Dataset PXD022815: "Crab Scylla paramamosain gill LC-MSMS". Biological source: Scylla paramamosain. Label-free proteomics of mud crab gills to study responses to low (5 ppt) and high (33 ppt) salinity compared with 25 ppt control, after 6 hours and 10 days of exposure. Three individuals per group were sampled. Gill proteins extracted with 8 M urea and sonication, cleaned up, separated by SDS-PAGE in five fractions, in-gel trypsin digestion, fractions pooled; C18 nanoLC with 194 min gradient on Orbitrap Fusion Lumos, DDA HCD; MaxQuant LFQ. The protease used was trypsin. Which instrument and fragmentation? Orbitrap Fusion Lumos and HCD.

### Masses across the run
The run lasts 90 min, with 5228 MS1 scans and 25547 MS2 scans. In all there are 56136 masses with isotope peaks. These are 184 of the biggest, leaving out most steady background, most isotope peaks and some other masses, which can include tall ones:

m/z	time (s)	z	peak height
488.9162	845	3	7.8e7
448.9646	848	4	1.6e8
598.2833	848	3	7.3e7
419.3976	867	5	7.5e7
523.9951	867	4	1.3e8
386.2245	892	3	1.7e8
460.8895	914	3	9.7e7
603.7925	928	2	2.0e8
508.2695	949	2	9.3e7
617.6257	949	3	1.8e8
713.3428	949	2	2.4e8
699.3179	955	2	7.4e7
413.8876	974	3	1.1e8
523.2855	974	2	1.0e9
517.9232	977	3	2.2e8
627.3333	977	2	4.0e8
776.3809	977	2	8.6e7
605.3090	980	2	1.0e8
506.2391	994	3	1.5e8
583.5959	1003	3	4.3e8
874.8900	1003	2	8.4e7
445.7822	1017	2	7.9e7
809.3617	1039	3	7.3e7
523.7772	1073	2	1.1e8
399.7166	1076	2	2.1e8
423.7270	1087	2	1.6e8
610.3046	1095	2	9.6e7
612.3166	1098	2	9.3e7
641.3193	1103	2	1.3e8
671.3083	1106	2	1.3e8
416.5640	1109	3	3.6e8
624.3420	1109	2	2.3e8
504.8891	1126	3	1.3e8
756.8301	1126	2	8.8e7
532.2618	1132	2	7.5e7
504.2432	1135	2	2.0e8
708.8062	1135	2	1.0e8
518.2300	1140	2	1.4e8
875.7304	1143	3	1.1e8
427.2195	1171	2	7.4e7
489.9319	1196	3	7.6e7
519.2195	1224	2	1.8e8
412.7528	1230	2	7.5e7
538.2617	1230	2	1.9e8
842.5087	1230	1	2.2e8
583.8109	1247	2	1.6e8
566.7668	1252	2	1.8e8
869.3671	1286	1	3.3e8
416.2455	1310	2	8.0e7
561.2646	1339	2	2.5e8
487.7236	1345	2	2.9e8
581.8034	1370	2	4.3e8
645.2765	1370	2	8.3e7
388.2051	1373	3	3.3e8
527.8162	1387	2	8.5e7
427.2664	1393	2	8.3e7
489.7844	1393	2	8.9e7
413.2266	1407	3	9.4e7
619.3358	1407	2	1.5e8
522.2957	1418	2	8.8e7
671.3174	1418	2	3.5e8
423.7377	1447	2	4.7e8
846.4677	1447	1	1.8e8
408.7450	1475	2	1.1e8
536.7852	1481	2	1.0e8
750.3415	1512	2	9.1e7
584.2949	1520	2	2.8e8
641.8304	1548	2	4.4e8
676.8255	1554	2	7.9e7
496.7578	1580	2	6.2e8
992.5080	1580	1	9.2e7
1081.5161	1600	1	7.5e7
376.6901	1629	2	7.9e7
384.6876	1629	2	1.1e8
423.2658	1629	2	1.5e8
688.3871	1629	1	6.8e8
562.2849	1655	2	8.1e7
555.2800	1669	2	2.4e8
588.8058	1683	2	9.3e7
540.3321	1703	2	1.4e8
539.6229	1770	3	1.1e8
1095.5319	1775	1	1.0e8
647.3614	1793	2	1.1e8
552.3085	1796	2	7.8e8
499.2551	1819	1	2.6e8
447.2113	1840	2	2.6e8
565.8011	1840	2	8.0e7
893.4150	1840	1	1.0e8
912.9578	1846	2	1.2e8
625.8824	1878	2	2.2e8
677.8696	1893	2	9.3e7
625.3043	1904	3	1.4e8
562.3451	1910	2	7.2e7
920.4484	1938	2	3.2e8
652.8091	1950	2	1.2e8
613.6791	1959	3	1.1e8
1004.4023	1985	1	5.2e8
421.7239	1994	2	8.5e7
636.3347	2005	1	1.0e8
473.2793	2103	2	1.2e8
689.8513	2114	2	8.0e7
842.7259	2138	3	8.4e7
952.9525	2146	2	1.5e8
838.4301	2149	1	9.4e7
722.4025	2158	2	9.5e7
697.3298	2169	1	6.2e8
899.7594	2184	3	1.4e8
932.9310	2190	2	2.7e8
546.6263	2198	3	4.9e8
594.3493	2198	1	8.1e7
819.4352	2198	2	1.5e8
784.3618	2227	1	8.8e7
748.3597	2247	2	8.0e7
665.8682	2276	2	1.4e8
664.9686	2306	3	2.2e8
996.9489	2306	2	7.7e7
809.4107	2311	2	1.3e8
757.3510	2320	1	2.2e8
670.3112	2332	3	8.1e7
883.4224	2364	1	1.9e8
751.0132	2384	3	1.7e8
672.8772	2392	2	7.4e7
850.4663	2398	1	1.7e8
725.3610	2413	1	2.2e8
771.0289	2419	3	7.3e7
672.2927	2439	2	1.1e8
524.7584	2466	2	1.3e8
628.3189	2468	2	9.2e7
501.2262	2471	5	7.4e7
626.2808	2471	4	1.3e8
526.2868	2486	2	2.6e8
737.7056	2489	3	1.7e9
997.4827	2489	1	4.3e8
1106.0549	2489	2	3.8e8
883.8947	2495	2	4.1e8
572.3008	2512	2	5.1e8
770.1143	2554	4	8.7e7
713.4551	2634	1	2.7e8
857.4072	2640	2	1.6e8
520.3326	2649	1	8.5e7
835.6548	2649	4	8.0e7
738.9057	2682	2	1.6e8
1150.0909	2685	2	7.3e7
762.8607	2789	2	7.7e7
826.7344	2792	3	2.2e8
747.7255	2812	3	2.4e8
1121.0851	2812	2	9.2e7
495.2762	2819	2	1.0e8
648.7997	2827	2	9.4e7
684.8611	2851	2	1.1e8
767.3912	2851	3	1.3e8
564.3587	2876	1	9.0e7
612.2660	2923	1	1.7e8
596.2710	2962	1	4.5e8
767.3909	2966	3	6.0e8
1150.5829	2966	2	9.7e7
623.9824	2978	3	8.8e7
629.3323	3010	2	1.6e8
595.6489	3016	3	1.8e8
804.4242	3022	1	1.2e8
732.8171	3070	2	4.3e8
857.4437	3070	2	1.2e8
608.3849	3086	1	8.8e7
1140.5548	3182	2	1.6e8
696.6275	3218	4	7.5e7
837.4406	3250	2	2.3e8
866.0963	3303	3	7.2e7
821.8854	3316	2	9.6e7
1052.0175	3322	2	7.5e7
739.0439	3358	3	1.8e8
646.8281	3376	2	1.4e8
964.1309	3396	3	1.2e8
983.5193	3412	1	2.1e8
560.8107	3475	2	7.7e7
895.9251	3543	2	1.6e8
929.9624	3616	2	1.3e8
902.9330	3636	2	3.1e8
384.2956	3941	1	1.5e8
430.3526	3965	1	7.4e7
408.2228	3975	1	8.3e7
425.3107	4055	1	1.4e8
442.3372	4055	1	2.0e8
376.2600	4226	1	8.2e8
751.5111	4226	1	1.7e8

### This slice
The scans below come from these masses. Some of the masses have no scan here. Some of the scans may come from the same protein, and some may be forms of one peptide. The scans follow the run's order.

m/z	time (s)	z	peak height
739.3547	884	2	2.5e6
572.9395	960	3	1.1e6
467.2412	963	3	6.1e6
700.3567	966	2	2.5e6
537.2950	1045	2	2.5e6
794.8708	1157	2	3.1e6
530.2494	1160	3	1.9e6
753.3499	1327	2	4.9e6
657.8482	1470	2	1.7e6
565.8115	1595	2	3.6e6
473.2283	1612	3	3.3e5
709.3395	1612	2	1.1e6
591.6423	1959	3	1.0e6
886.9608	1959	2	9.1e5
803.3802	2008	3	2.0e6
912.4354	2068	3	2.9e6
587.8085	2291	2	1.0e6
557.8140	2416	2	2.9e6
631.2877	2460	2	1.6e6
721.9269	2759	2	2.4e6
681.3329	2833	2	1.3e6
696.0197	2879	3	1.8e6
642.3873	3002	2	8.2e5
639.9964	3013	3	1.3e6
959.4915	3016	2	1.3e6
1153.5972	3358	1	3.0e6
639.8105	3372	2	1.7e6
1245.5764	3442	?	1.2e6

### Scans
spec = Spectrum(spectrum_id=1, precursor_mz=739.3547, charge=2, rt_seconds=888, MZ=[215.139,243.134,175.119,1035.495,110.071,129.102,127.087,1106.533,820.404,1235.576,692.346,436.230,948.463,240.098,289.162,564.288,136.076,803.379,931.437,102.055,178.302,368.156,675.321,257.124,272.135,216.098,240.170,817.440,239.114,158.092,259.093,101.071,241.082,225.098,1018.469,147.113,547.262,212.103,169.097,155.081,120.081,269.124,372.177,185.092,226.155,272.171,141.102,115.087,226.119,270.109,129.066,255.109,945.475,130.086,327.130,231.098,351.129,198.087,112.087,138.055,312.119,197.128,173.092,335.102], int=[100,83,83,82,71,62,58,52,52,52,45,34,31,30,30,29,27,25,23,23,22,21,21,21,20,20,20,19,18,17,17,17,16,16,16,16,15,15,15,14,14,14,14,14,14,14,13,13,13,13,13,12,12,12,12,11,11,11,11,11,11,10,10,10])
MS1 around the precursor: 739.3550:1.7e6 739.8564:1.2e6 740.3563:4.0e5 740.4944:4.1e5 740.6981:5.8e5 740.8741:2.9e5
Best hit: LEEASQQQQFNR
Conf.: near certain
Other candidates: none close
Protein: Spectrin alpha chain (O3P69_001268, A0AAW0UPI8)
Peak identities: 215.139 -> a2, 243.134 -> b2, 175.119 -> y1, 1035.495 -> y8, 1106.533 -> y9, 820.404 -> y6, 1235.576 -> y10, 692.346 -> y5, 436.230 -> y3, 948.463 -> y7, 289.162 -> y2, 564.288 -> y4, 803.379 -> y6-NH3, 931.437 -> y7-NH3, 102.055 -> E immonium, 675.321 -> y5-NH3, 257.124 -> internal QQ, 272.135 -> y2-NH3, 216.098 -> internal SQ, 158.092 -> y1-NH3, 259.093 -> internal EE, 101.071 -> Q immonium, 241.082 -> internal EE-H2O, 1018.469 -> y8-NH3, 547.262 -> y4-NH3, 120.081 -> F immonium, 372.177 -> b3, 231.098 -> internal EE-CO, 198.087 -> internal SQ-H2O, 112.087 -> R-NH3 immonium

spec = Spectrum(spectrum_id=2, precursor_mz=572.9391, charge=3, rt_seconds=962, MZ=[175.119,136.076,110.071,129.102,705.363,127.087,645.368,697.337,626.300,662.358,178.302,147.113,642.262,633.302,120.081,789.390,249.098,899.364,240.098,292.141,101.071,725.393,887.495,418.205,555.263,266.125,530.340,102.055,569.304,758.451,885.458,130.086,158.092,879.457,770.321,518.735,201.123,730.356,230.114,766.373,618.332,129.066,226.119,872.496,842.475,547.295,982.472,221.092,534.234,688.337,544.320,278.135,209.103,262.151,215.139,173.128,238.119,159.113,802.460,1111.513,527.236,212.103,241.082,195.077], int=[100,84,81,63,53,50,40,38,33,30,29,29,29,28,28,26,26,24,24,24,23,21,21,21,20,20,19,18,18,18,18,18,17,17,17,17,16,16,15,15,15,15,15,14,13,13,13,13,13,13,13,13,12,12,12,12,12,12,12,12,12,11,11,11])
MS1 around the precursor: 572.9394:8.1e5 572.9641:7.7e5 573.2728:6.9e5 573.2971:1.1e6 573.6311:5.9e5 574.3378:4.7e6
Best hit: HQNFDQELSANK[Carbamyl]SR
Conf.: very likely
Other candidates: none close
Protein: Spectrin alpha chain (O3P69_001268, A0AAW0UPI8)
Peak identities: 175.119 -> y1, 110.071 -> H immonium, 705.363 -> y6, 642.262 -> b5, 120.081 -> F immonium, 249.098 -> b2-NH3, 899.364 -> b7, 101.071 -> Q immonium, 266.125 -> b2, 102.055 -> E immonium, 158.092 -> y1-NH3, 770.321 -> b6, 618.332 -> y5, 547.295 -> y4, 688.337 -> y6-NH3, 262.151 -> y2, 527.236 -> b4

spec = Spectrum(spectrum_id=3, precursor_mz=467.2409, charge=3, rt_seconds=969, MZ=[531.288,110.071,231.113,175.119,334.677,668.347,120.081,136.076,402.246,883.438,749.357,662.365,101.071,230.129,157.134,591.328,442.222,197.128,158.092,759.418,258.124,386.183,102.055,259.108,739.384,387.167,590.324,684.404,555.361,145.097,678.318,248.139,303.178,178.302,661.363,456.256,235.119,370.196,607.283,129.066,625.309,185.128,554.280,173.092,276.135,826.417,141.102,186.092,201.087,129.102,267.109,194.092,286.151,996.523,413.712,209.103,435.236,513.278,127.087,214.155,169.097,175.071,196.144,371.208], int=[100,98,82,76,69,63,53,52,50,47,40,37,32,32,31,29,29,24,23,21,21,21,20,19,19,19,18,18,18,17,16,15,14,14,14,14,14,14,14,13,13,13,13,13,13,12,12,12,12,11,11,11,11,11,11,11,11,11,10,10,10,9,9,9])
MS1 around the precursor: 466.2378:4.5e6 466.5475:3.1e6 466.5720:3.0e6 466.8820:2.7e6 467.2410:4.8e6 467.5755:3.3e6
Best hit: QFQLGSAHEVQR
Conf.: near certain
Other candidates: none close
Protein: Spectrin alpha chain (O3P69_001268, A0AAW0UPI8)
Peak identities: 531.288 -> y4, 110.071 -> H immonium, 175.119 -> y1, 334.677 -> y5++, 668.347 -> y5, 120.081 -> F immonium, 402.246 -> y3, 883.438 -> y8, 101.071 -> a1, 442.222 -> y8++, 158.092 -> y1-NH3, 258.124 -> b2-H2O, 386.183 -> b3-H2O, 102.055 -> E immonium, 259.108 -> b2-NH3, 739.384 -> y6, 387.167 -> b3-NH3, 248.139 -> a2, 303.178 -> y2, 370.196 -> y6++, 554.280 -> y10-NH3++, 276.135 -> b2, 826.417 -> y7, 267.109 -> internal HE, 286.151 -> y2-NH3, 996.523 -> y9, 413.712 -> y7++, 209.103 -> internal AH, 513.278 -> y4-H2O

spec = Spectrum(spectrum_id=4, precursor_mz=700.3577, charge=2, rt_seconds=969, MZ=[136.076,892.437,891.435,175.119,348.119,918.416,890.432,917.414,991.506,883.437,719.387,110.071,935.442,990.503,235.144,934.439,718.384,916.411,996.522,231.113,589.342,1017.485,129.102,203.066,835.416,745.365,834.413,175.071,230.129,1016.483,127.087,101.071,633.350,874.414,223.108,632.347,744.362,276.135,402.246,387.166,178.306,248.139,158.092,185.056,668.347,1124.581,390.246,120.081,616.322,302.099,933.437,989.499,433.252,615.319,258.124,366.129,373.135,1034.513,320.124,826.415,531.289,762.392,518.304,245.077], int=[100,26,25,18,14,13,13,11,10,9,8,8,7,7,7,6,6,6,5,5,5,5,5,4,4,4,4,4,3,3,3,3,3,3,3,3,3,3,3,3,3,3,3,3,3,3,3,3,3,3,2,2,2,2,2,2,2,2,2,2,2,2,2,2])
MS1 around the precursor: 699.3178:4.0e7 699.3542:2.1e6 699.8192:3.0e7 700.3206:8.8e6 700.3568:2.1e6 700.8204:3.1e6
The same neutral mass as scan 3, in a different charge state and at about the same time. Recurring here: scan 3's b2, y1, y3, y4, y5, y7, y8 and y9.
Best hit: QFQLGSAHEVQR
Conf.: near certain
Other candidates: none close
Protein: Spectrin alpha chain (O3P69_001268, A0AAW0UPI8)
Peak identities: 175.119 -> y1, 883.437 -> y8, 110.071 -> H immonium, 996.522 -> y9, 101.071 -> a1, 276.135 -> b2, 402.246 -> y3, 387.166 -> b3-NH3, 248.139 -> a2, 158.092 -> y1-NH3, 668.347 -> y5, 1124.581 -> y10, 120.081 -> F immonium, 258.124 -> b2-H2O, 826.415 -> y7, 531.289 -> y4

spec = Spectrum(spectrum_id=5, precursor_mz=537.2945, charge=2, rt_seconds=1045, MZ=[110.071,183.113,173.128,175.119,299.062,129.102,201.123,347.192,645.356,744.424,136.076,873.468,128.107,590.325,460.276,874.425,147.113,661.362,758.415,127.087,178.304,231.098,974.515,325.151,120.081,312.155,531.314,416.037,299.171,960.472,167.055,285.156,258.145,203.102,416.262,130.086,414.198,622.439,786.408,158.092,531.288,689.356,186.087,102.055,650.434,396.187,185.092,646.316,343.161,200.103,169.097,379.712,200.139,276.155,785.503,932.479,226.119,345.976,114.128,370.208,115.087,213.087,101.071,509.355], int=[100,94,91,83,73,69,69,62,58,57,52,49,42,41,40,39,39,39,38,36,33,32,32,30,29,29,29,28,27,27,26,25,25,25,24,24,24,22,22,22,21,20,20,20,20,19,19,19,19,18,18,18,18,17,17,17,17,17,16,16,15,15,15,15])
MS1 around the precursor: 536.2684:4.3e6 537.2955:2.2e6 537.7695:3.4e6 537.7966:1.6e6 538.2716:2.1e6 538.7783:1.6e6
Best hit: VTEVNALAEK
Conf.: near certain
Other candidates: none close
Protein: Spectrin alpha chain (O3P69_001268, A0AAW0UPI8)
Peak identities: 183.113 -> b2-H2O, 173.128 -> a2, 129.102 -> y1-H2O, 201.123 -> b2, 347.192 -> y3, 645.356 -> y6, 744.424 -> y7, 873.468 -> y8, 460.276 -> y4, 147.113 -> y1, 974.515 -> y9, 325.151 -> internal EVN-H2O, 312.155 -> b3-H2O, 531.314 -> y5, 299.171 -> internal NAL, 285.156 -> internal VNA, 258.145 -> y2-H2O, 130.086 -> y1-NH3, 414.198 -> internal EVNA, 102.055 -> E immonium, 343.161 -> internal EVN, 276.155 -> y2, 370.208 -> internal NALA

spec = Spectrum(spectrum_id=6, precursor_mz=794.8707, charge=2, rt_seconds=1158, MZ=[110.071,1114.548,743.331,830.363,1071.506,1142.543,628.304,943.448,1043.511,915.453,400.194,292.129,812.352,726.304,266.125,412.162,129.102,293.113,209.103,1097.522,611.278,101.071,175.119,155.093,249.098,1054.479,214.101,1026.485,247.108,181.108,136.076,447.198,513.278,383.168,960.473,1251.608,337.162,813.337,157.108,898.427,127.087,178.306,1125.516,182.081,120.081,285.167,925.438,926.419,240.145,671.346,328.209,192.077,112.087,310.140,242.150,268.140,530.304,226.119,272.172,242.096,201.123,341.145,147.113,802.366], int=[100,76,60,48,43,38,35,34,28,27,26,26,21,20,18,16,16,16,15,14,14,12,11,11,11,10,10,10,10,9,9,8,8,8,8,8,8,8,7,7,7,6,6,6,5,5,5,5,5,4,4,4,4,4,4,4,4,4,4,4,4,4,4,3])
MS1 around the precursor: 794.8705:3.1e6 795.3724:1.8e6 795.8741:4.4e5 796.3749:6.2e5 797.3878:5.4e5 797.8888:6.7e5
Best hit: RQDLDDSLQAHQY
Conf.: near certain
Other candidates: none close
Protein: Spectrin alpha chain (O3P69_001268, A0AAW0UPI8)
Peak identities: 110.071 -> H immonium, 1114.548 -> a10, 743.331 -> b6, 830.363 -> b7, 1071.506 -> b9, 1142.543 -> b10, 628.304 -> b5, 943.448 -> b8, 1043.511 -> a9, 915.453 -> a8, 400.194 -> b3, 292.129 -> y2-H2O, 812.352 -> b7-H2O, 726.304 -> b6-NH3, 266.125 -> internal HQ, 293.113 -> y2-NH3, 209.103 -> internal AH, 611.278 -> b5-NH3, 101.071 -> Q immonium, 1054.479 -> b9-NH3, 181.108 -> internal AH-CO, 136.076 -> Y immonium, 447.198 -> y3, 513.278 -> b4, 383.168 -> b3-NH3, 337.162 -> internal QAH, 813.337 -> b7-NH3, 1125.516 -> b10-NH3, 182.081 -> y1, 285.167 -> b2, 925.438 -> b8-H2O, 926.419 -> b8-NH3, 112.087 -> R-NH3 immonium, 310.140 -> y2, 242.150 -> internal LQ, 268.140 -> b2-NH3, 201.123 -> internal SL, 802.366 -> a7

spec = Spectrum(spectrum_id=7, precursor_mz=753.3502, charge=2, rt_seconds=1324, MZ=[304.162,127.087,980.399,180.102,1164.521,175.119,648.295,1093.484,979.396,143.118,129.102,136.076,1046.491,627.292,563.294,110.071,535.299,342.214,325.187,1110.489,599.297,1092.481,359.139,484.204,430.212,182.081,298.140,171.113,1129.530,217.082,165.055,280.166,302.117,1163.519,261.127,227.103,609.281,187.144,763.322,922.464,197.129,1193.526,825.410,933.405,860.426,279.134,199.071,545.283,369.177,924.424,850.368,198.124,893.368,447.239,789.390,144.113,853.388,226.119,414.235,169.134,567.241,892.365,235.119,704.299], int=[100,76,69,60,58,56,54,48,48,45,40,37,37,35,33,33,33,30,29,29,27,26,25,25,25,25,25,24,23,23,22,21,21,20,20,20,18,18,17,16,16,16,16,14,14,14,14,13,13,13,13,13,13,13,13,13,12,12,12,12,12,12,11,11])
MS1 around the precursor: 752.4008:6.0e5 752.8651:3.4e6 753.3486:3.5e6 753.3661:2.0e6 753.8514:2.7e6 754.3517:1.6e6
Best hit: LM[Oxidation]QTHPEAADTIY
Conf.: very likely
Other candidates: none close
Protein: Spectrin alpha chain (O3P69_001268, A0AAW0UPI8)
Peak identities: 136.076 -> Y immonium, 1046.491 -> b10-CH4SO, 627.292 -> b5, 563.294 -> b5-CH4SO, 110.071 -> H immonium, 325.187 -> b3-CH4SO, 1110.489 -> b10, 599.297 -> a5, 1092.481 -> b10-H2O, 182.081 -> y1, 261.127 -> b2, 609.281 -> b5-H2O, 197.129 -> b2-CH4SO, 1193.526 -> b11-H2O, 860.426 -> b8-CH4SO, 924.424 -> b8, 789.390 -> b7-CH4SO, 853.388 -> b7

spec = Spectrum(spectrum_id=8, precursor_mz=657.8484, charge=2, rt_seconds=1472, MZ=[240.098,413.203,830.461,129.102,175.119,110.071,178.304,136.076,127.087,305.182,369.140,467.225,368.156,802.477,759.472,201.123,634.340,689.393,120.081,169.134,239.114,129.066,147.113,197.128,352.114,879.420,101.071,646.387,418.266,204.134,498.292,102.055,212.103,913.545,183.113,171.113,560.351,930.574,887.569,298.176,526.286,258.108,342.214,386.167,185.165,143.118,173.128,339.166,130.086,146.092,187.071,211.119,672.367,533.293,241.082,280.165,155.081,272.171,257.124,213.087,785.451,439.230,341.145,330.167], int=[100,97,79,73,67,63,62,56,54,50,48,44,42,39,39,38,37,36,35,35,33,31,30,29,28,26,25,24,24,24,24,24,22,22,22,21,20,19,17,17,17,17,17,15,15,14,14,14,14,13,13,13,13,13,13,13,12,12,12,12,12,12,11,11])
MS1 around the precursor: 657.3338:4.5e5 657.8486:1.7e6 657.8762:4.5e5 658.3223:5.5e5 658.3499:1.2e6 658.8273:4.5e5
Best hit: QQEVPVTDITGK
Conf.: near certain
Other candidates: none close
Protein: Spectrin alpha chain (O3P69_001268, A0AAW0UPI8)
Peak identities: 240.098 -> b2-NH3, 413.203 -> internal PVTD, 830.461 -> y8, 129.102 -> y1-H2O, 305.182 -> y3, 369.140 -> b3-NH3, 467.225 -> b4-H2O, 368.156 -> b3-H2O, 634.340 -> y6, 239.114 -> b2-H2O, 147.113 -> y1, 879.420 -> b8-H2O, 101.071 -> a1, 418.266 -> y4, 204.134 -> y2, 102.055 -> E immonium, 298.176 -> internal PVT, 526.286 -> internal PVTDI, 386.167 -> b3, 130.086 -> y1-NH3, 533.293 -> y5, 280.165 -> internal PVT-H2O, 257.124 -> b2, 330.167 -> internal TDI

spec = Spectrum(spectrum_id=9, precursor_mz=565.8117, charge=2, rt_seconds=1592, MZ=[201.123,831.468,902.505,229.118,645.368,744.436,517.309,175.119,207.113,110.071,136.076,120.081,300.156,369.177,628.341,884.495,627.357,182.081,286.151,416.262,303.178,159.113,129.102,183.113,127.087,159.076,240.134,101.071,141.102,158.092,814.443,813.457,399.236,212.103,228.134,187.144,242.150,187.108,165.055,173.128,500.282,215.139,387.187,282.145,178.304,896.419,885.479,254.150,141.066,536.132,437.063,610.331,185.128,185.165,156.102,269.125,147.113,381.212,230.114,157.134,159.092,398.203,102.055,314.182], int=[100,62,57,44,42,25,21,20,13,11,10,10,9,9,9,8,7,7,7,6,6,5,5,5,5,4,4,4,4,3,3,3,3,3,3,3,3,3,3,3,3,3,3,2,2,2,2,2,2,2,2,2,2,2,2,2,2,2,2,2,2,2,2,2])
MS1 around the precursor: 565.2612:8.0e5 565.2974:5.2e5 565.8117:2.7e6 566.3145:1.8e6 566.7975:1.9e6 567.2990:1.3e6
Best hit: DLASVQTLQR
Conf.: near certain
Other candidates: none close
Protein: Spectrin alpha chain (O3P69_001268, A0AAW0UPI8)
Peak identities: 201.123 -> a2, 831.468 -> y7, 902.505 -> y8, 229.118 -> b2, 645.368 -> y5, 744.436 -> y6, 517.309 -> y4, 175.119 -> y1, 300.156 -> b3, 369.177 -> b4-H2O, 628.341 -> y5-NH3, 884.495 -> y8-H2O, 627.357 -> y5-H2O, 286.151 -> y2-NH3, 416.262 -> y3, 303.178 -> y2, 159.113 -> internal SV-CO, 159.076 -> internal AS, 101.071 -> Q immonium, 158.092 -> y1-NH3, 814.443 -> y7-NH3, 813.457 -> y7-H2O, 399.236 -> y3-NH3, 212.103 -> internal QT-H2O, 228.134 -> internal VQ, 187.144 -> internal TL-CO, 242.150 -> internal LQ, 187.108 -> internal SV, 500.282 -> y4-NH3, 215.139 -> internal TL, 387.187 -> b4, 282.145 -> b3-H2O, 885.479 -> y8-NH3, 141.066 -> internal AS-H2O, 185.128 -> internal LA, 230.114 -> internal QT, 157.134 -> internal LA-CO, 314.182 -> y5-H2O++

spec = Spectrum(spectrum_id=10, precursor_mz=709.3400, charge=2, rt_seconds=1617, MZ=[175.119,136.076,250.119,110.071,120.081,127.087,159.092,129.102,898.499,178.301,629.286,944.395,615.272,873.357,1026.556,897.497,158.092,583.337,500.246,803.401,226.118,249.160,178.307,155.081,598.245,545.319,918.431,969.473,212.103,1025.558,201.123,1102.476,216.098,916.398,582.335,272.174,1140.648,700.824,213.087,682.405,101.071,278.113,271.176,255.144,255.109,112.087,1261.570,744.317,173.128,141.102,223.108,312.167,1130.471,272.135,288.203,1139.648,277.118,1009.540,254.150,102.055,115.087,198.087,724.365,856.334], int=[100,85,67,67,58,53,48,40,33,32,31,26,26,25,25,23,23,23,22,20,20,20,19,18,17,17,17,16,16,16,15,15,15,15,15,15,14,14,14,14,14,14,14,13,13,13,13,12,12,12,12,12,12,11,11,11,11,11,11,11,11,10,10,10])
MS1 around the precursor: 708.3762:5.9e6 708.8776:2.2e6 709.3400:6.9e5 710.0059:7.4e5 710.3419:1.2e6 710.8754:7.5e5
Best hit: RDIDDEEAWIR
Conf.: near certain
Other candidates: none close
Protein: Spectrin alpha chain (O3P69_001268, A0AAW0UPI8)
Peak identities: 175.119 -> y1, 159.092 -> W immonium, 944.395 -> b8, 615.272 -> b5, 873.357 -> b7, 158.092 -> y1-NH3, 500.246 -> b4, 803.401 -> y6, 598.245 -> b5-NH3, 545.319 -> y4, 918.431 -> y7, 1102.476 -> a9, 916.398 -> a8, 700.824 -> p-NH3++, 271.176 -> y2-NH3, 255.109 -> b2-NH3, 112.087 -> R-NH3 immonium, 1261.570 -> y10, 744.317 -> b6, 1130.471 -> b9, 272.135 -> b2, 288.203 -> y2, 102.055 -> E immonium, 856.334 -> b7-NH3

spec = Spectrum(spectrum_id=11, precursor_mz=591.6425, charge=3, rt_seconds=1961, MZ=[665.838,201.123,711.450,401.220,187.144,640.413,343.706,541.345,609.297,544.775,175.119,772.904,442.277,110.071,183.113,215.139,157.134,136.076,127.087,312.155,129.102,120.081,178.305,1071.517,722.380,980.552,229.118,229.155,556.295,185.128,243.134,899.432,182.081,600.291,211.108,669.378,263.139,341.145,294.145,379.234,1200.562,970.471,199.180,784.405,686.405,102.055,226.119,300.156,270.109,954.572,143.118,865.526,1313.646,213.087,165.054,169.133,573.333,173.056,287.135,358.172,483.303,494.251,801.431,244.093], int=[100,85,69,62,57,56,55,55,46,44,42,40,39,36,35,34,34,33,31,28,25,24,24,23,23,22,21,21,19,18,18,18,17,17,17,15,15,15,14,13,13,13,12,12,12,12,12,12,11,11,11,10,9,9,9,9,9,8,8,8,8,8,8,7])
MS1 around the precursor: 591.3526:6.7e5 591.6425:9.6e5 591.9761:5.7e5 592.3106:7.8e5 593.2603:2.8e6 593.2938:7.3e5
Best hit: EVTILETADDIQNRR
Conf.: near certain
Other candidates: none close
Protein: Spectrin alpha chain (O3P69_001268, A0AAW0UPI8)
Peak identities: 665.838 -> y11++, 201.123 -> a2, 401.220 -> y6++, 187.144 -> internal TI-CO, 343.706 -> y5++, 609.297 -> y10++, 544.775 -> y9++, 175.119 -> y1, 772.904 -> y13++, 215.139 -> internal TI, 312.155 -> b3-H2O, 1071.517 -> y9-NH3, 722.380 -> y12++, 229.118 -> b2, 556.295 -> y4-NH3, 243.134 -> internal LE, 899.432 -> y7-NH3, 600.291 -> y10-H2O++, 211.108 -> b2-H2O, 669.378 -> y5-NH3, 1200.562 -> y10-NH3, 970.471 -> y8-NH3, 784.405 -> y6-NH3, 686.405 -> y5, 102.055 -> a1, 1313.646 -> y11-NH3, 494.251 -> y8++, 801.431 -> y6

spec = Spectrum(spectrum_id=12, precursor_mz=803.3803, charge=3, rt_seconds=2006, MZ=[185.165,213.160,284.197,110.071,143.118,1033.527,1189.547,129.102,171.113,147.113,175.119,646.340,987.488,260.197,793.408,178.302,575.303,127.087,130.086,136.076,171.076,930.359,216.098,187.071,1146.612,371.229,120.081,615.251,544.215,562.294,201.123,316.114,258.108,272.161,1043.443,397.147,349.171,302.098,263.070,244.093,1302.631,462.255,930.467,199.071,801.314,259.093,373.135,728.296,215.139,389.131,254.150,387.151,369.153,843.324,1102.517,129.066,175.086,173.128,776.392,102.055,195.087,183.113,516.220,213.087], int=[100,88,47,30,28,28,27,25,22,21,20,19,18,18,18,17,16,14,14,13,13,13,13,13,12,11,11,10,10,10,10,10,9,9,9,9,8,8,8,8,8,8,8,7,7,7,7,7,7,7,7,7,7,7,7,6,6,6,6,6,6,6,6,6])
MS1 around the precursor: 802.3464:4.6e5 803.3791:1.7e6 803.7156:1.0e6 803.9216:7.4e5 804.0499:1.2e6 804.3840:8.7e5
Best hit: IVAVTSSGEDM[Oxidation]ISDGHFAGEEIK
Conf.: near certain
Other candidates: none close
Protein: Spectrin alpha chain (O3P69_001268, A0AAW0UPI8)
Peak identities: 185.165 -> a2, 213.160 -> b2, 284.197 -> b3, 110.071 -> H immonium, 143.118 -> internal VA-CO, 1189.547 -> y11, 129.102 -> y1-H2O, 171.113 -> internal VA, 147.113 -> y1, 646.340 -> y6, 987.488 -> y9, 260.197 -> y2, 793.408 -> y7, 575.303 -> y5, 130.086 -> y1-NH3, 187.071 -> internal GE, 371.229 -> y3-H2O, 120.081 -> F immonium, 201.123 -> internal VT, 316.114 -> internal GEE, 258.108 -> internal AGE, 272.161 -> internal AVT, 397.147 -> internal SDGH, 302.098 -> internal GED, 263.070 -> internal DM[Oxidation], 1302.631 -> y12, 930.467 -> y8, 259.093 -> internal EE, 389.131 -> internal SGED, 254.150 -> internal AVT-H2O, 387.151 -> internal AGEE, 1102.517 -> y10, 129.066 -> internal AG, 173.128 -> internal VT-CO, 102.055 -> E immonium, 195.087 -> internal GH, 183.113 -> internal VT-H2O

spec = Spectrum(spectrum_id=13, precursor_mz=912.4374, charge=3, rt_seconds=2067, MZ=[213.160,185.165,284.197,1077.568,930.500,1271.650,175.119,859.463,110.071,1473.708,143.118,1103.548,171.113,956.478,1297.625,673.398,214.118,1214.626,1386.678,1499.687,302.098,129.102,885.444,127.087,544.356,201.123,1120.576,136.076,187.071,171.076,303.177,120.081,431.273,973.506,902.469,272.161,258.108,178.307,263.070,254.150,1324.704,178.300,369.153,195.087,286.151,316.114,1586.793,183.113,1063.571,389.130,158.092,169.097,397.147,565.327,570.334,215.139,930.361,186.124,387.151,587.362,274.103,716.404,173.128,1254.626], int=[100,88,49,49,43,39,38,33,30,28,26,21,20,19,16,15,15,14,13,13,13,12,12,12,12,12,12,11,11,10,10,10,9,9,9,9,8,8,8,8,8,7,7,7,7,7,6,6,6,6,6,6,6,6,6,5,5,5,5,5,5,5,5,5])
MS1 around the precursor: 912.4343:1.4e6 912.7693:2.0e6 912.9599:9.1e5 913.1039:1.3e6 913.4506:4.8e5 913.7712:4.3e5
Best hit: unknown

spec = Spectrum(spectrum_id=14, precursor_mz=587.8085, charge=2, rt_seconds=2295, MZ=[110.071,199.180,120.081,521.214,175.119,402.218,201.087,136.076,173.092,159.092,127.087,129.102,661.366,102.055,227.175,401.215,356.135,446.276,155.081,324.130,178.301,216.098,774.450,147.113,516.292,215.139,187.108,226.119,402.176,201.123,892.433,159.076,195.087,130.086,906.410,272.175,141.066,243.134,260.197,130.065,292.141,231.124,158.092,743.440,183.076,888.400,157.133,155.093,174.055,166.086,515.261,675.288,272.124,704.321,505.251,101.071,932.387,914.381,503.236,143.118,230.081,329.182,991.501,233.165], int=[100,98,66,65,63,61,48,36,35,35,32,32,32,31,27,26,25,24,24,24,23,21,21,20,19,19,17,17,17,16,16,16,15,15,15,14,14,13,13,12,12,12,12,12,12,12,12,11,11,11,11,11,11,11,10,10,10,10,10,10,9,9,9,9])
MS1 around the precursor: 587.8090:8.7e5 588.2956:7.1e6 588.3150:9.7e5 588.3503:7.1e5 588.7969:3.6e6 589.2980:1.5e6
Best hit: EAAELSQWIK
Conf.: near certain
Other candidates: none close
Protein: Spectrin alpha chain (O3P69_001268, A0AAW0UPI8)
Peak identities: 201.087 -> b2, 173.092 -> a2, 159.092 -> W immonium, 129.102 -> y1-H2O, 661.366 -> y5, 102.055 -> a1, 446.276 -> y3, 774.450 -> y6, 147.113 -> y1, 402.176 -> internal SQW, 130.086 -> y1-NH3, 260.197 -> y2, 183.076 -> b2-H2O, 515.261 -> internal LSQW, 272.124 -> b3, 101.071 -> Q immonium, 329.182 -> internal LSQ

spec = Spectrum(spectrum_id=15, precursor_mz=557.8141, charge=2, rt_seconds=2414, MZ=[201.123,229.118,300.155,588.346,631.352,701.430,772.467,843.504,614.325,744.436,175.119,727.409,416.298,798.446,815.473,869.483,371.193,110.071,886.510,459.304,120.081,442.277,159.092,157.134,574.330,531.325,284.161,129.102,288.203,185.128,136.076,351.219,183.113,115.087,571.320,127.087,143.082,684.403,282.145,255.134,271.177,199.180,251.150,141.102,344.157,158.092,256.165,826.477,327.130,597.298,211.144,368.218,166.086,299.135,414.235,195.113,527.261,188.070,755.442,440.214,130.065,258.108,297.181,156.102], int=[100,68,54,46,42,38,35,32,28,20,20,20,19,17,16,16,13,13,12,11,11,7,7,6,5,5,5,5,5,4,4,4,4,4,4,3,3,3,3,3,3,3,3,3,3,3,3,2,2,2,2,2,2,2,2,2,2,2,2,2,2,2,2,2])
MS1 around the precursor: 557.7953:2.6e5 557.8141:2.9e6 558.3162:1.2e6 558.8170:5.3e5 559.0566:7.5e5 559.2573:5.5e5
Best hit: DLAALGDK[Carbamyl]IR
Conf.: very likely
Other candidates: none close
Protein: Spectrin alpha chain (O3P69_001268, A0AAW0UPI8)
Peak identities: 201.123 -> a2, 229.118 -> b2, 300.155 -> b3, 631.352 -> y5, 614.325 -> y5-NH3, 744.436 -> y6, 175.119 -> y1, 727.409 -> y6-NH3, 798.446 -> y7-NH3, 815.473 -> y7, 869.483 -> y8-NH3, 371.193 -> b4, 886.510 -> y8, 459.304 -> y3, 442.277 -> y3-NH3, 157.134 -> internal LA-CO, 574.330 -> y4, 288.203 -> y2, 185.128 -> internal LA, 115.087 -> internal AA-CO, 143.082 -> internal AA, 282.145 -> b3-H2O, 271.177 -> y2-NH3, 344.157 -> internal GDK[Carbamyl], 158.092 -> y1-NH3, 256.165 -> internal LAA

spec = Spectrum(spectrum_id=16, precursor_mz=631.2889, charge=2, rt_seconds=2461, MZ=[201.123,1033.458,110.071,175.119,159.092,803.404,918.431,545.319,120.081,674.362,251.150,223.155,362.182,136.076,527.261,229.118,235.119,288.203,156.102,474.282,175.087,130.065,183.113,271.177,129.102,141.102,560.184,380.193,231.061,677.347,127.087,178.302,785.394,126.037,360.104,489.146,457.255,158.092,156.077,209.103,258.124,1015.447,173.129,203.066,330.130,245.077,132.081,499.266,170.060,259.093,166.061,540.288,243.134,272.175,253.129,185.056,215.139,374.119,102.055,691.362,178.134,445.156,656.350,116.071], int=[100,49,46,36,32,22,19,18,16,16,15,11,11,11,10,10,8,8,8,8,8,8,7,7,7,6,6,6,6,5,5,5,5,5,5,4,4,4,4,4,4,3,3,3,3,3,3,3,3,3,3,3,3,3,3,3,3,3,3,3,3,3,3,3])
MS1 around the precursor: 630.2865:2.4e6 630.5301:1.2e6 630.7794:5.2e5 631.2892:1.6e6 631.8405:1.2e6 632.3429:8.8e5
Relative to scan 10, the neutral mass is about 156.10 Da lighter. The peaks in common include that scan's y1, y2, y4, y6 and y7.
Best hit: DIDDEEAWIR
Conf.: near certain
Other candidates: none close
Protein: Spectrin alpha chain (O3P69_001268, A0AAW0UPI8)
Peak identities: 201.123 -> a2, 1033.458 -> y8, 175.119 -> y1, 159.092 -> W immonium, 803.404 -> y6, 918.431 -> y7, 545.319 -> y4, 674.362 -> y5, 229.118 -> b2, 288.203 -> y2, 474.282 -> y3, 271.177 -> y2-NH3, 231.061 -> internal DD, 785.394 -> y6-H2O, 360.104 -> internal DDE, 489.146 -> internal DDEE, 457.255 -> y3-NH3, 158.092 -> y1-NH3, 258.124 -> internal AW, 1015.447 -> y8-H2O, 203.066 -> internal DD-CO, 330.130 -> internal EEA, 245.077 -> internal DE, 259.093 -> internal EE, 374.119 -> internal DEE, 102.055 -> E immonium, 445.156 -> internal DEEA, 656.350 -> y5-H2O

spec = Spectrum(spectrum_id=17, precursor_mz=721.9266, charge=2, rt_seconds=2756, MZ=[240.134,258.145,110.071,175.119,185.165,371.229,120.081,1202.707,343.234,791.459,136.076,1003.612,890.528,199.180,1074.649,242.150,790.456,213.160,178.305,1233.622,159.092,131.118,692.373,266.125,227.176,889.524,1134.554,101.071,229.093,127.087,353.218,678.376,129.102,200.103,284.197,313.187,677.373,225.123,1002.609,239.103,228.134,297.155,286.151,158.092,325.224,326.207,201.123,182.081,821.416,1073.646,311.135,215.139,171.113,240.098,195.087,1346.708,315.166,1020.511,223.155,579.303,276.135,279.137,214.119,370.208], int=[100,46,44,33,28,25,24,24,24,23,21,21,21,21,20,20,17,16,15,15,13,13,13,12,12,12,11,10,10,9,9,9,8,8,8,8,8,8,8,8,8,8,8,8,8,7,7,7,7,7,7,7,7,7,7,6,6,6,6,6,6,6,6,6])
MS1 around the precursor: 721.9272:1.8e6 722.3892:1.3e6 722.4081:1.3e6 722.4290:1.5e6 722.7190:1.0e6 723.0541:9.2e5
Best hit: LQQALVLVQFQR
Conf.: near certain
Other candidates: none close
Protein: Spectrin alpha chain (O3P69_001268, A0AAW0UPI8)
Peak identities: 175.119 -> y1, 120.081 -> F immonium, 242.150 -> b2, 790.456 -> y6, 889.524 -> y7, 101.071 -> Q immonium, 677.373 -> y5, 225.123 -> b2-NH3, 1002.609 -> y8, 286.151 -> y2-NH3, 158.092 -> y1-NH3, 1073.646 -> y9, 370.208 -> b3
Further peaks fit a co-eluting peptide: LVNNIAGHIVNAQEFLQER/3 at m/z 722.39, with 213.160 -> b2, 692.373 -> y5, 821.416 -> y6, 1020.511 -> y8, 1134.554 -> y9, 1233.622 -> y10, 1346.708 -> y11

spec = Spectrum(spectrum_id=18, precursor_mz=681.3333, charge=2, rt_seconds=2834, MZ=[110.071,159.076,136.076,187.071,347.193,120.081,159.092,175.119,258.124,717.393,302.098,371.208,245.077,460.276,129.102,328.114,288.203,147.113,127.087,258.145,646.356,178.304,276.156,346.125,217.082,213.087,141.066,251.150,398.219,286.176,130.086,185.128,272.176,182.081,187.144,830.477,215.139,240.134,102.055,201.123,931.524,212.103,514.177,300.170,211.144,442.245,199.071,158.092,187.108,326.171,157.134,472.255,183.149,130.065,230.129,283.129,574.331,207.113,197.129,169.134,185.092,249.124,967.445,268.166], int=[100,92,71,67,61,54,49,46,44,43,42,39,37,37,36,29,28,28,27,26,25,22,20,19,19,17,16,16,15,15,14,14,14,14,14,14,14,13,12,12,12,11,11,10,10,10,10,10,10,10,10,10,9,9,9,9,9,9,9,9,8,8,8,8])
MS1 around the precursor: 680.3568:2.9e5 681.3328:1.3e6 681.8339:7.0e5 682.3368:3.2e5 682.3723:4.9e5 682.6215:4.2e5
Best hit: DADETIAWIAEK
Conf.: near certain
Other candidates: none close
Protein: Spectrin alpha chain (O3P69_001268, A0AAW0UPI8)
Peak identities: 159.076 -> a2, 187.071 -> b2, 347.193 -> y3, 159.092 -> W immonium, 717.393 -> y6, 302.098 -> b3, 371.208 -> internal IAW, 460.276 -> y4, 129.102 -> y1-H2O, 328.114 -> internal DET-H2O, 147.113 -> y1, 258.145 -> y2-H2O, 646.356 -> y5, 276.156 -> y2, 346.125 -> internal DET, 286.176 -> internal TIA, 130.086 -> y1-NH3, 830.477 -> y7, 102.055 -> E immonium, 931.524 -> y8, 514.177 -> b5-H2O, 442.245 -> internal AWIA, 472.255 -> internal TIAW, 268.166 -> internal TIA-H2O

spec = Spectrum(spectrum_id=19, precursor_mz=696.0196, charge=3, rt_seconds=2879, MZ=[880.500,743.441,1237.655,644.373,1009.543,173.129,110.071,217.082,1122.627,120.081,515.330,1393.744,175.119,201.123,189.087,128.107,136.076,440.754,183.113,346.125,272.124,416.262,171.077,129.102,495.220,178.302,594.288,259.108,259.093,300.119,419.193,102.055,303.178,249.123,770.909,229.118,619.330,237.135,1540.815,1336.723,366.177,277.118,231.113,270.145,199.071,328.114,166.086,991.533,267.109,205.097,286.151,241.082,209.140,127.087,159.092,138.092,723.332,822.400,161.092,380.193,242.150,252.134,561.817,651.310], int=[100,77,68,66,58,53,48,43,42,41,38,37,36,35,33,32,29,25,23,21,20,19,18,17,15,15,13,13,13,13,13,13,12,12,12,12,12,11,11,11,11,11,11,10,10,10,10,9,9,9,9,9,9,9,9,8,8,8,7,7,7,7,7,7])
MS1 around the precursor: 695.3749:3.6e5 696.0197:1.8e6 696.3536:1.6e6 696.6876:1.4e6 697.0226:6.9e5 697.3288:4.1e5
Best hit: VTSEEFGVDLEHVEVLQR
Conf.: near certain
Other candidates: none close
Protein: Spectrin alpha chain (O3P69_001268, A0AAW0UPI8)
Peak identities: 880.500 -> y7, 743.441 -> y6, 1237.655 -> y10, 644.373 -> y5, 1009.543 -> y8, 173.129 -> a2, 110.071 -> H immonium, 217.082 -> internal SE, 1122.627 -> y9, 120.081 -> F immonium, 515.330 -> y4, 1393.744 -> y12, 175.119 -> y1, 201.123 -> b2, 189.087 -> internal TS, 440.754 -> y7++, 183.113 -> b2-H2O, 346.125 -> internal SEE, 272.124 -> internal GVD, 416.262 -> y3, 171.077 -> internal TS-H2O, 495.220 -> internal DLEH, 259.108 -> internal EF-H2O, 259.093 -> internal EE, 419.193 -> internal FGVD, 102.055 -> E immonium, 303.178 -> y2, 249.123 -> internal EF-CO, 770.909 -> y13++, 229.118 -> internal DL, 619.330 -> y10++, 237.135 -> internal HV, 1540.815 -> y13, 1336.723 -> y11, 366.177 -> internal EHV, 277.118 -> internal EF, 270.145 -> b3-H2O, 199.071 -> internal SE-H2O, 328.114 -> internal SEE-H2O, 991.533 -> y8-H2O, 267.109 -> internal EH, 205.097 -> internal FG, 286.151 -> y2-NH3, 241.082 -> internal EE-H2O, 209.140 -> internal HV-CO, 161.092 -> internal TS-CO, 380.193 -> internal LEH, 242.150 -> internal LQ, 561.817 -> y9++

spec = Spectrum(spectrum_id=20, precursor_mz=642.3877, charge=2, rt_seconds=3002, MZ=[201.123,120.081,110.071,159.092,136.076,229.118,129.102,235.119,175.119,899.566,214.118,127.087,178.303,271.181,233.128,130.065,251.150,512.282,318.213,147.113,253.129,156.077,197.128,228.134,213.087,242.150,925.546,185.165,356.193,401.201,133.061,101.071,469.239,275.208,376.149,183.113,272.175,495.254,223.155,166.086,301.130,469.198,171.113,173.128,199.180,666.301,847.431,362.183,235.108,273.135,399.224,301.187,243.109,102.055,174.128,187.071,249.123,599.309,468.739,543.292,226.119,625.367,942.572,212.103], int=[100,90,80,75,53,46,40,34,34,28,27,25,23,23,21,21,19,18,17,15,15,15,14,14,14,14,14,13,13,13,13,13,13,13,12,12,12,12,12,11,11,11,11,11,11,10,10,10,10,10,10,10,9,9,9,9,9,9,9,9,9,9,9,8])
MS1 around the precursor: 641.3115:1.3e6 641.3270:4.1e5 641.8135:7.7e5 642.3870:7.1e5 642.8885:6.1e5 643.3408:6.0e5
Best hit: DLIGVQNLIK[Carbamyl]K
Conf.: likely
Other candidates: none close
Protein: Spectrin alpha chain (O3P69_001268, A0AAW0UPI8), if the peptide is right
Peak identities: 201.123 -> a2, 229.118 -> b2, 129.102 -> y1-H2O, 318.213 -> y2, 147.113 -> y1, 925.546 -> y8-NH3, 101.071 -> Q immonium, 399.224 -> b4, 301.187 -> y2-NH3, 942.572 -> y8

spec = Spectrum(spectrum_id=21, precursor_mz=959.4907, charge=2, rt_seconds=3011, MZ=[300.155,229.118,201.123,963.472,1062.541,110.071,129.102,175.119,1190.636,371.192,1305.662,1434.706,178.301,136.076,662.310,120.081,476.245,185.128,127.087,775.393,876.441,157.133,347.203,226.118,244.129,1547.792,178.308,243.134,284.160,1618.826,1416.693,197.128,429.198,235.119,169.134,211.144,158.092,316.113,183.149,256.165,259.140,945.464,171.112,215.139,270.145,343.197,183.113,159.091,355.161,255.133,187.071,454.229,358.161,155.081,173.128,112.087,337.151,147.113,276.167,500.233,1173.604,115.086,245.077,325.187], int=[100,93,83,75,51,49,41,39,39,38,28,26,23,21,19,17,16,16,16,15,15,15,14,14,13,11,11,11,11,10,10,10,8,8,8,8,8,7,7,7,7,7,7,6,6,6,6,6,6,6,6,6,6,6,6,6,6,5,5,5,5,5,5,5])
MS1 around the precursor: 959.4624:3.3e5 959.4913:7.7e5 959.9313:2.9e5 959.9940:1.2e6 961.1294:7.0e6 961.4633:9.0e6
Best hit: DLAALEDKVSTLGEEATR
Conf.: near certain
Other candidates: none close
Protein: Spectrin alpha chain (O3P69_001268, A0AAW0UPI8)
Peak identities: 300.155 -> b3, 229.118 -> b2, 201.123 -> a2, 963.472 -> y9, 1062.541 -> y10, 175.119 -> y1, 1190.636 -> y11, 371.192 -> b4, 1305.662 -> y12, 1434.706 -> y13, 662.310 -> y6, 476.245 -> y4, 185.128 -> internal LA, 775.393 -> y7, 876.441 -> y8, 157.133 -> internal LA-CO, 347.203 -> y3, 244.129 -> internal DK, 1547.792 -> y14, 243.134 -> internal LE, 1618.826 -> y15, 1416.693 -> y13-H2O, 197.128 -> internal TL-H2O, 429.198 -> internal ALED, 158.092 -> y1-NH3, 316.113 -> internal GEE, 256.165 -> internal LAA, 259.140 -> y2-NH3, 945.464 -> y9-H2O, 171.112 -> internal LG, 215.139 -> internal TL, 343.197 -> a4, 187.071 -> internal GE, 358.161 -> internal LED, 112.087 -> R-NH3 immonium, 276.167 -> y2, 1173.604 -> y11-NH3, 245.077 -> internal ED

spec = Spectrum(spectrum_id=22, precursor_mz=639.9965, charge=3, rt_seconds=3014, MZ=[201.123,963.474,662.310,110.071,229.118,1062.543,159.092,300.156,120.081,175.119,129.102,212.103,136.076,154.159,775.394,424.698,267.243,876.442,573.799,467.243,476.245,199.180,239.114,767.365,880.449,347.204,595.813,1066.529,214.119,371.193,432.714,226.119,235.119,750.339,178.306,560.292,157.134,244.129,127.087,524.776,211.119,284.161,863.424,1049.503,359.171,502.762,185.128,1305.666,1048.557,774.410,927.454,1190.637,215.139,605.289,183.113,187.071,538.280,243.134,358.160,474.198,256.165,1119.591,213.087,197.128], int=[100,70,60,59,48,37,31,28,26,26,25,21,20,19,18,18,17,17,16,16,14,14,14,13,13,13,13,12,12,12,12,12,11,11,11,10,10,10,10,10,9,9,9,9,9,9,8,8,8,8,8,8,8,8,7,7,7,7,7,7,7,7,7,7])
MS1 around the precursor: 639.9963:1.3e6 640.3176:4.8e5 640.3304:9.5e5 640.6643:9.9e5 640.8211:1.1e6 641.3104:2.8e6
Same neutral mass as scan 21, at another charge and at about the same time. The peaks in common include scan 21's y4, y6, y7, y8, y9, y10, y11 and y12.
Best hit: DLAALEDKVSTLGEEATR
Conf.: near certain
Other candidates: none close
Protein: Spectrin alpha chain (O3P69_001268, A0AAW0UPI8)
Peak identities: 201.123 -> a2, 963.474 -> y9, 662.310 -> y6, 229.118 -> b2, 1062.543 -> y10, 300.156 -> b3, 175.119 -> y1, 775.394 -> y7, 876.442 -> y8, 476.245 -> y4, 347.204 -> y3, 371.193 -> b4, 157.134 -> internal LA-CO, 244.129 -> internal DK, 863.424 -> b17-H2O++, 185.128 -> internal LA, 1305.666 -> y12, 1190.637 -> y11, 215.139 -> internal TL, 605.289 -> y5, 187.071 -> internal GE, 243.134 -> internal LE, 358.160 -> internal LED, 256.165 -> internal LAA, 197.128 -> internal TL-H2O

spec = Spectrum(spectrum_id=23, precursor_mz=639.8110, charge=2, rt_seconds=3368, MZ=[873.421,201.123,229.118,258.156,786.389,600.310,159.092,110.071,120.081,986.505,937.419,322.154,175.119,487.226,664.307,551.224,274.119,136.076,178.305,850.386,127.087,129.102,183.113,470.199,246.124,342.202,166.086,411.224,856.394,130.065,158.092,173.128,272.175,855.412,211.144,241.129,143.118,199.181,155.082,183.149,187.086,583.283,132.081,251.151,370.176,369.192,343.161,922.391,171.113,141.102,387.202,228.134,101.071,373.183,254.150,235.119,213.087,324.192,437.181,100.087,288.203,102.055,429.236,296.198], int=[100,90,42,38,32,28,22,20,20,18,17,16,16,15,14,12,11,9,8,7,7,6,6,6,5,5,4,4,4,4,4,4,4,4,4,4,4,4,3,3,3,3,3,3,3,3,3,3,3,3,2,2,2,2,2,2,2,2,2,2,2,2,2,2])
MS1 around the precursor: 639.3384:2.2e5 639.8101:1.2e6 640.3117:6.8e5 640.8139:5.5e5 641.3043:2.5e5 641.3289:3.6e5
Best hit: DLISWINDM[Oxidation]R
Conf.: near certain
Other candidates: none close
Protein: Spectrin alpha chain (O3P69_001268, A0AAW0UPI8)
Peak identities: 873.421 -> y7-CH4SO, 201.123 -> a2, 229.118 -> b2, 258.156 -> y2-CH4SO, 786.389 -> y6-CH4SO, 600.310 -> y5-CH4SO, 159.092 -> W immonium, 986.505 -> y8-CH4SO, 937.419 -> y7, 322.154 -> y2, 175.119 -> y1, 487.226 -> y4-CH4SO, 664.307 -> y5, 551.224 -> y4, 850.386 -> y6, 342.202 -> b3, 411.224 -> b4-H2O, 158.092 -> y1-NH3, 369.192 -> internal ISW-H2O, 343.161 -> internal IND, 387.202 -> internal ISW, 373.183 -> y3-CH4SO, 324.192 -> b3-H2O, 437.181 -> y3, 429.236 -> b4

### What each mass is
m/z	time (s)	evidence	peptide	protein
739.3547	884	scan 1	LEEASQQQQFNR	Spectrin alpha chain (A0AAW0UPI8)
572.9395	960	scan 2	HQNFDQELSANK[Carbamyl]SR	Spectrin alpha chain (A0AAW0UPI8)
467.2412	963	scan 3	QFQLGSAHEVQR	Spectrin alpha chain (A0AAW0UPI8)
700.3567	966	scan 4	QFQLGSAHEVQR	Spectrin alpha chain (A0AAW0UPI8)
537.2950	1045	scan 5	VTEVNALAEK	Spectrin alpha chain (A0AAW0UPI8)
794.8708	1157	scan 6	RQDLDDSLQAHQY	Spectrin alpha chain (A0AAW0UPI8)
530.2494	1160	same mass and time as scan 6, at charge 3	RQDLDDSLQAHQY	Spectrin alpha chain (A0AAW0UPI8)
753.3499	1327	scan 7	LM[Oxidation]QTHPEAADTIY	Spectrin alpha chain (A0AAW0UPI8)
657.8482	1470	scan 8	QQEVPVTDITGK	Spectrin alpha chain (A0AAW0UPI8)
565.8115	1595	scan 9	DLASVQTLQR	Spectrin alpha chain (A0AAW0UPI8)
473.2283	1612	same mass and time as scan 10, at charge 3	RDIDDEEAWIR	Spectrin alpha chain (A0AAW0UPI8)
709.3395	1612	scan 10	RDIDDEEAWIR	Spectrin alpha chain (A0AAW0UPI8)
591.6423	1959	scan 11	EVTILETADDIQNRR	Spectrin alpha chain (A0AAW0UPI8)
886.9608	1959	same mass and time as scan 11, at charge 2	EVTILETADDIQNRR	Spectrin alpha chain (A0AAW0UPI8)
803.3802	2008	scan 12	IVAVTSSGEDM[Oxidation]ISDGHFAGEEIK	Spectrin alpha chain (A0AAW0UPI8)
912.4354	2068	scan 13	unknown	-
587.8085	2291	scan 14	EAAELSQWIK	Spectrin alpha chain (A0AAW0UPI8)
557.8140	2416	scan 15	DLAALGDK[Carbamyl]IR	Spectrin alpha chain (A0AAW0UPI8)
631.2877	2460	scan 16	DIDDEEAWIR	Spectrin alpha chain (A0AAW0UPI8)
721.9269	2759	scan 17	LQQALVLVQFQR	Spectrin alpha chain (A0AAW0UPI8)
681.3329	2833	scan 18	DADETIAWIAEK	Spectrin alpha chain (A0AAW0UPI8)
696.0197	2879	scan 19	VTSEEFGVDLEHVEVLQR	Spectrin alpha chain (A0AAW0UPI8)
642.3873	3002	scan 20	DLIGVQNLIK[Carbamyl]K (uncertain)	Spectrin alpha chain (A0AAW0UPI8), if the peptide is right
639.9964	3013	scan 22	DLAALEDKVSTLGEEATR	Spectrin alpha chain (A0AAW0UPI8)
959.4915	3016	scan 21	DLAALEDKVSTLGEEATR	Spectrin alpha chain (A0AAW0UPI8)
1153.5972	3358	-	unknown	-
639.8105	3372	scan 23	DLISWINDM[Oxidation]R	Spectrin alpha chain (A0AAW0UPI8)
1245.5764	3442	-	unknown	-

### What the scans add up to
- Scans 1, 2, 3, 4, 5, 6, 7, 8, 9, 10, 11, 12, 14, 15, 16, 17, 18, 19, 21, 22 and 23: 19 peptides of Spectrin alpha chain (O3P69_001268, A0AAW0UPI8). These scans cover residues 9-23, 149-160, 176-193, 209-218, 267-278, 290-299, 307-324, 376-385, 618-631, 678-689, 795-805, 844-866, 887-899, 962-973, 1082-1091, 1174-1185, 1229-1238 and 1247-1259 of its 2429 residues. Scan 20 may belong here too.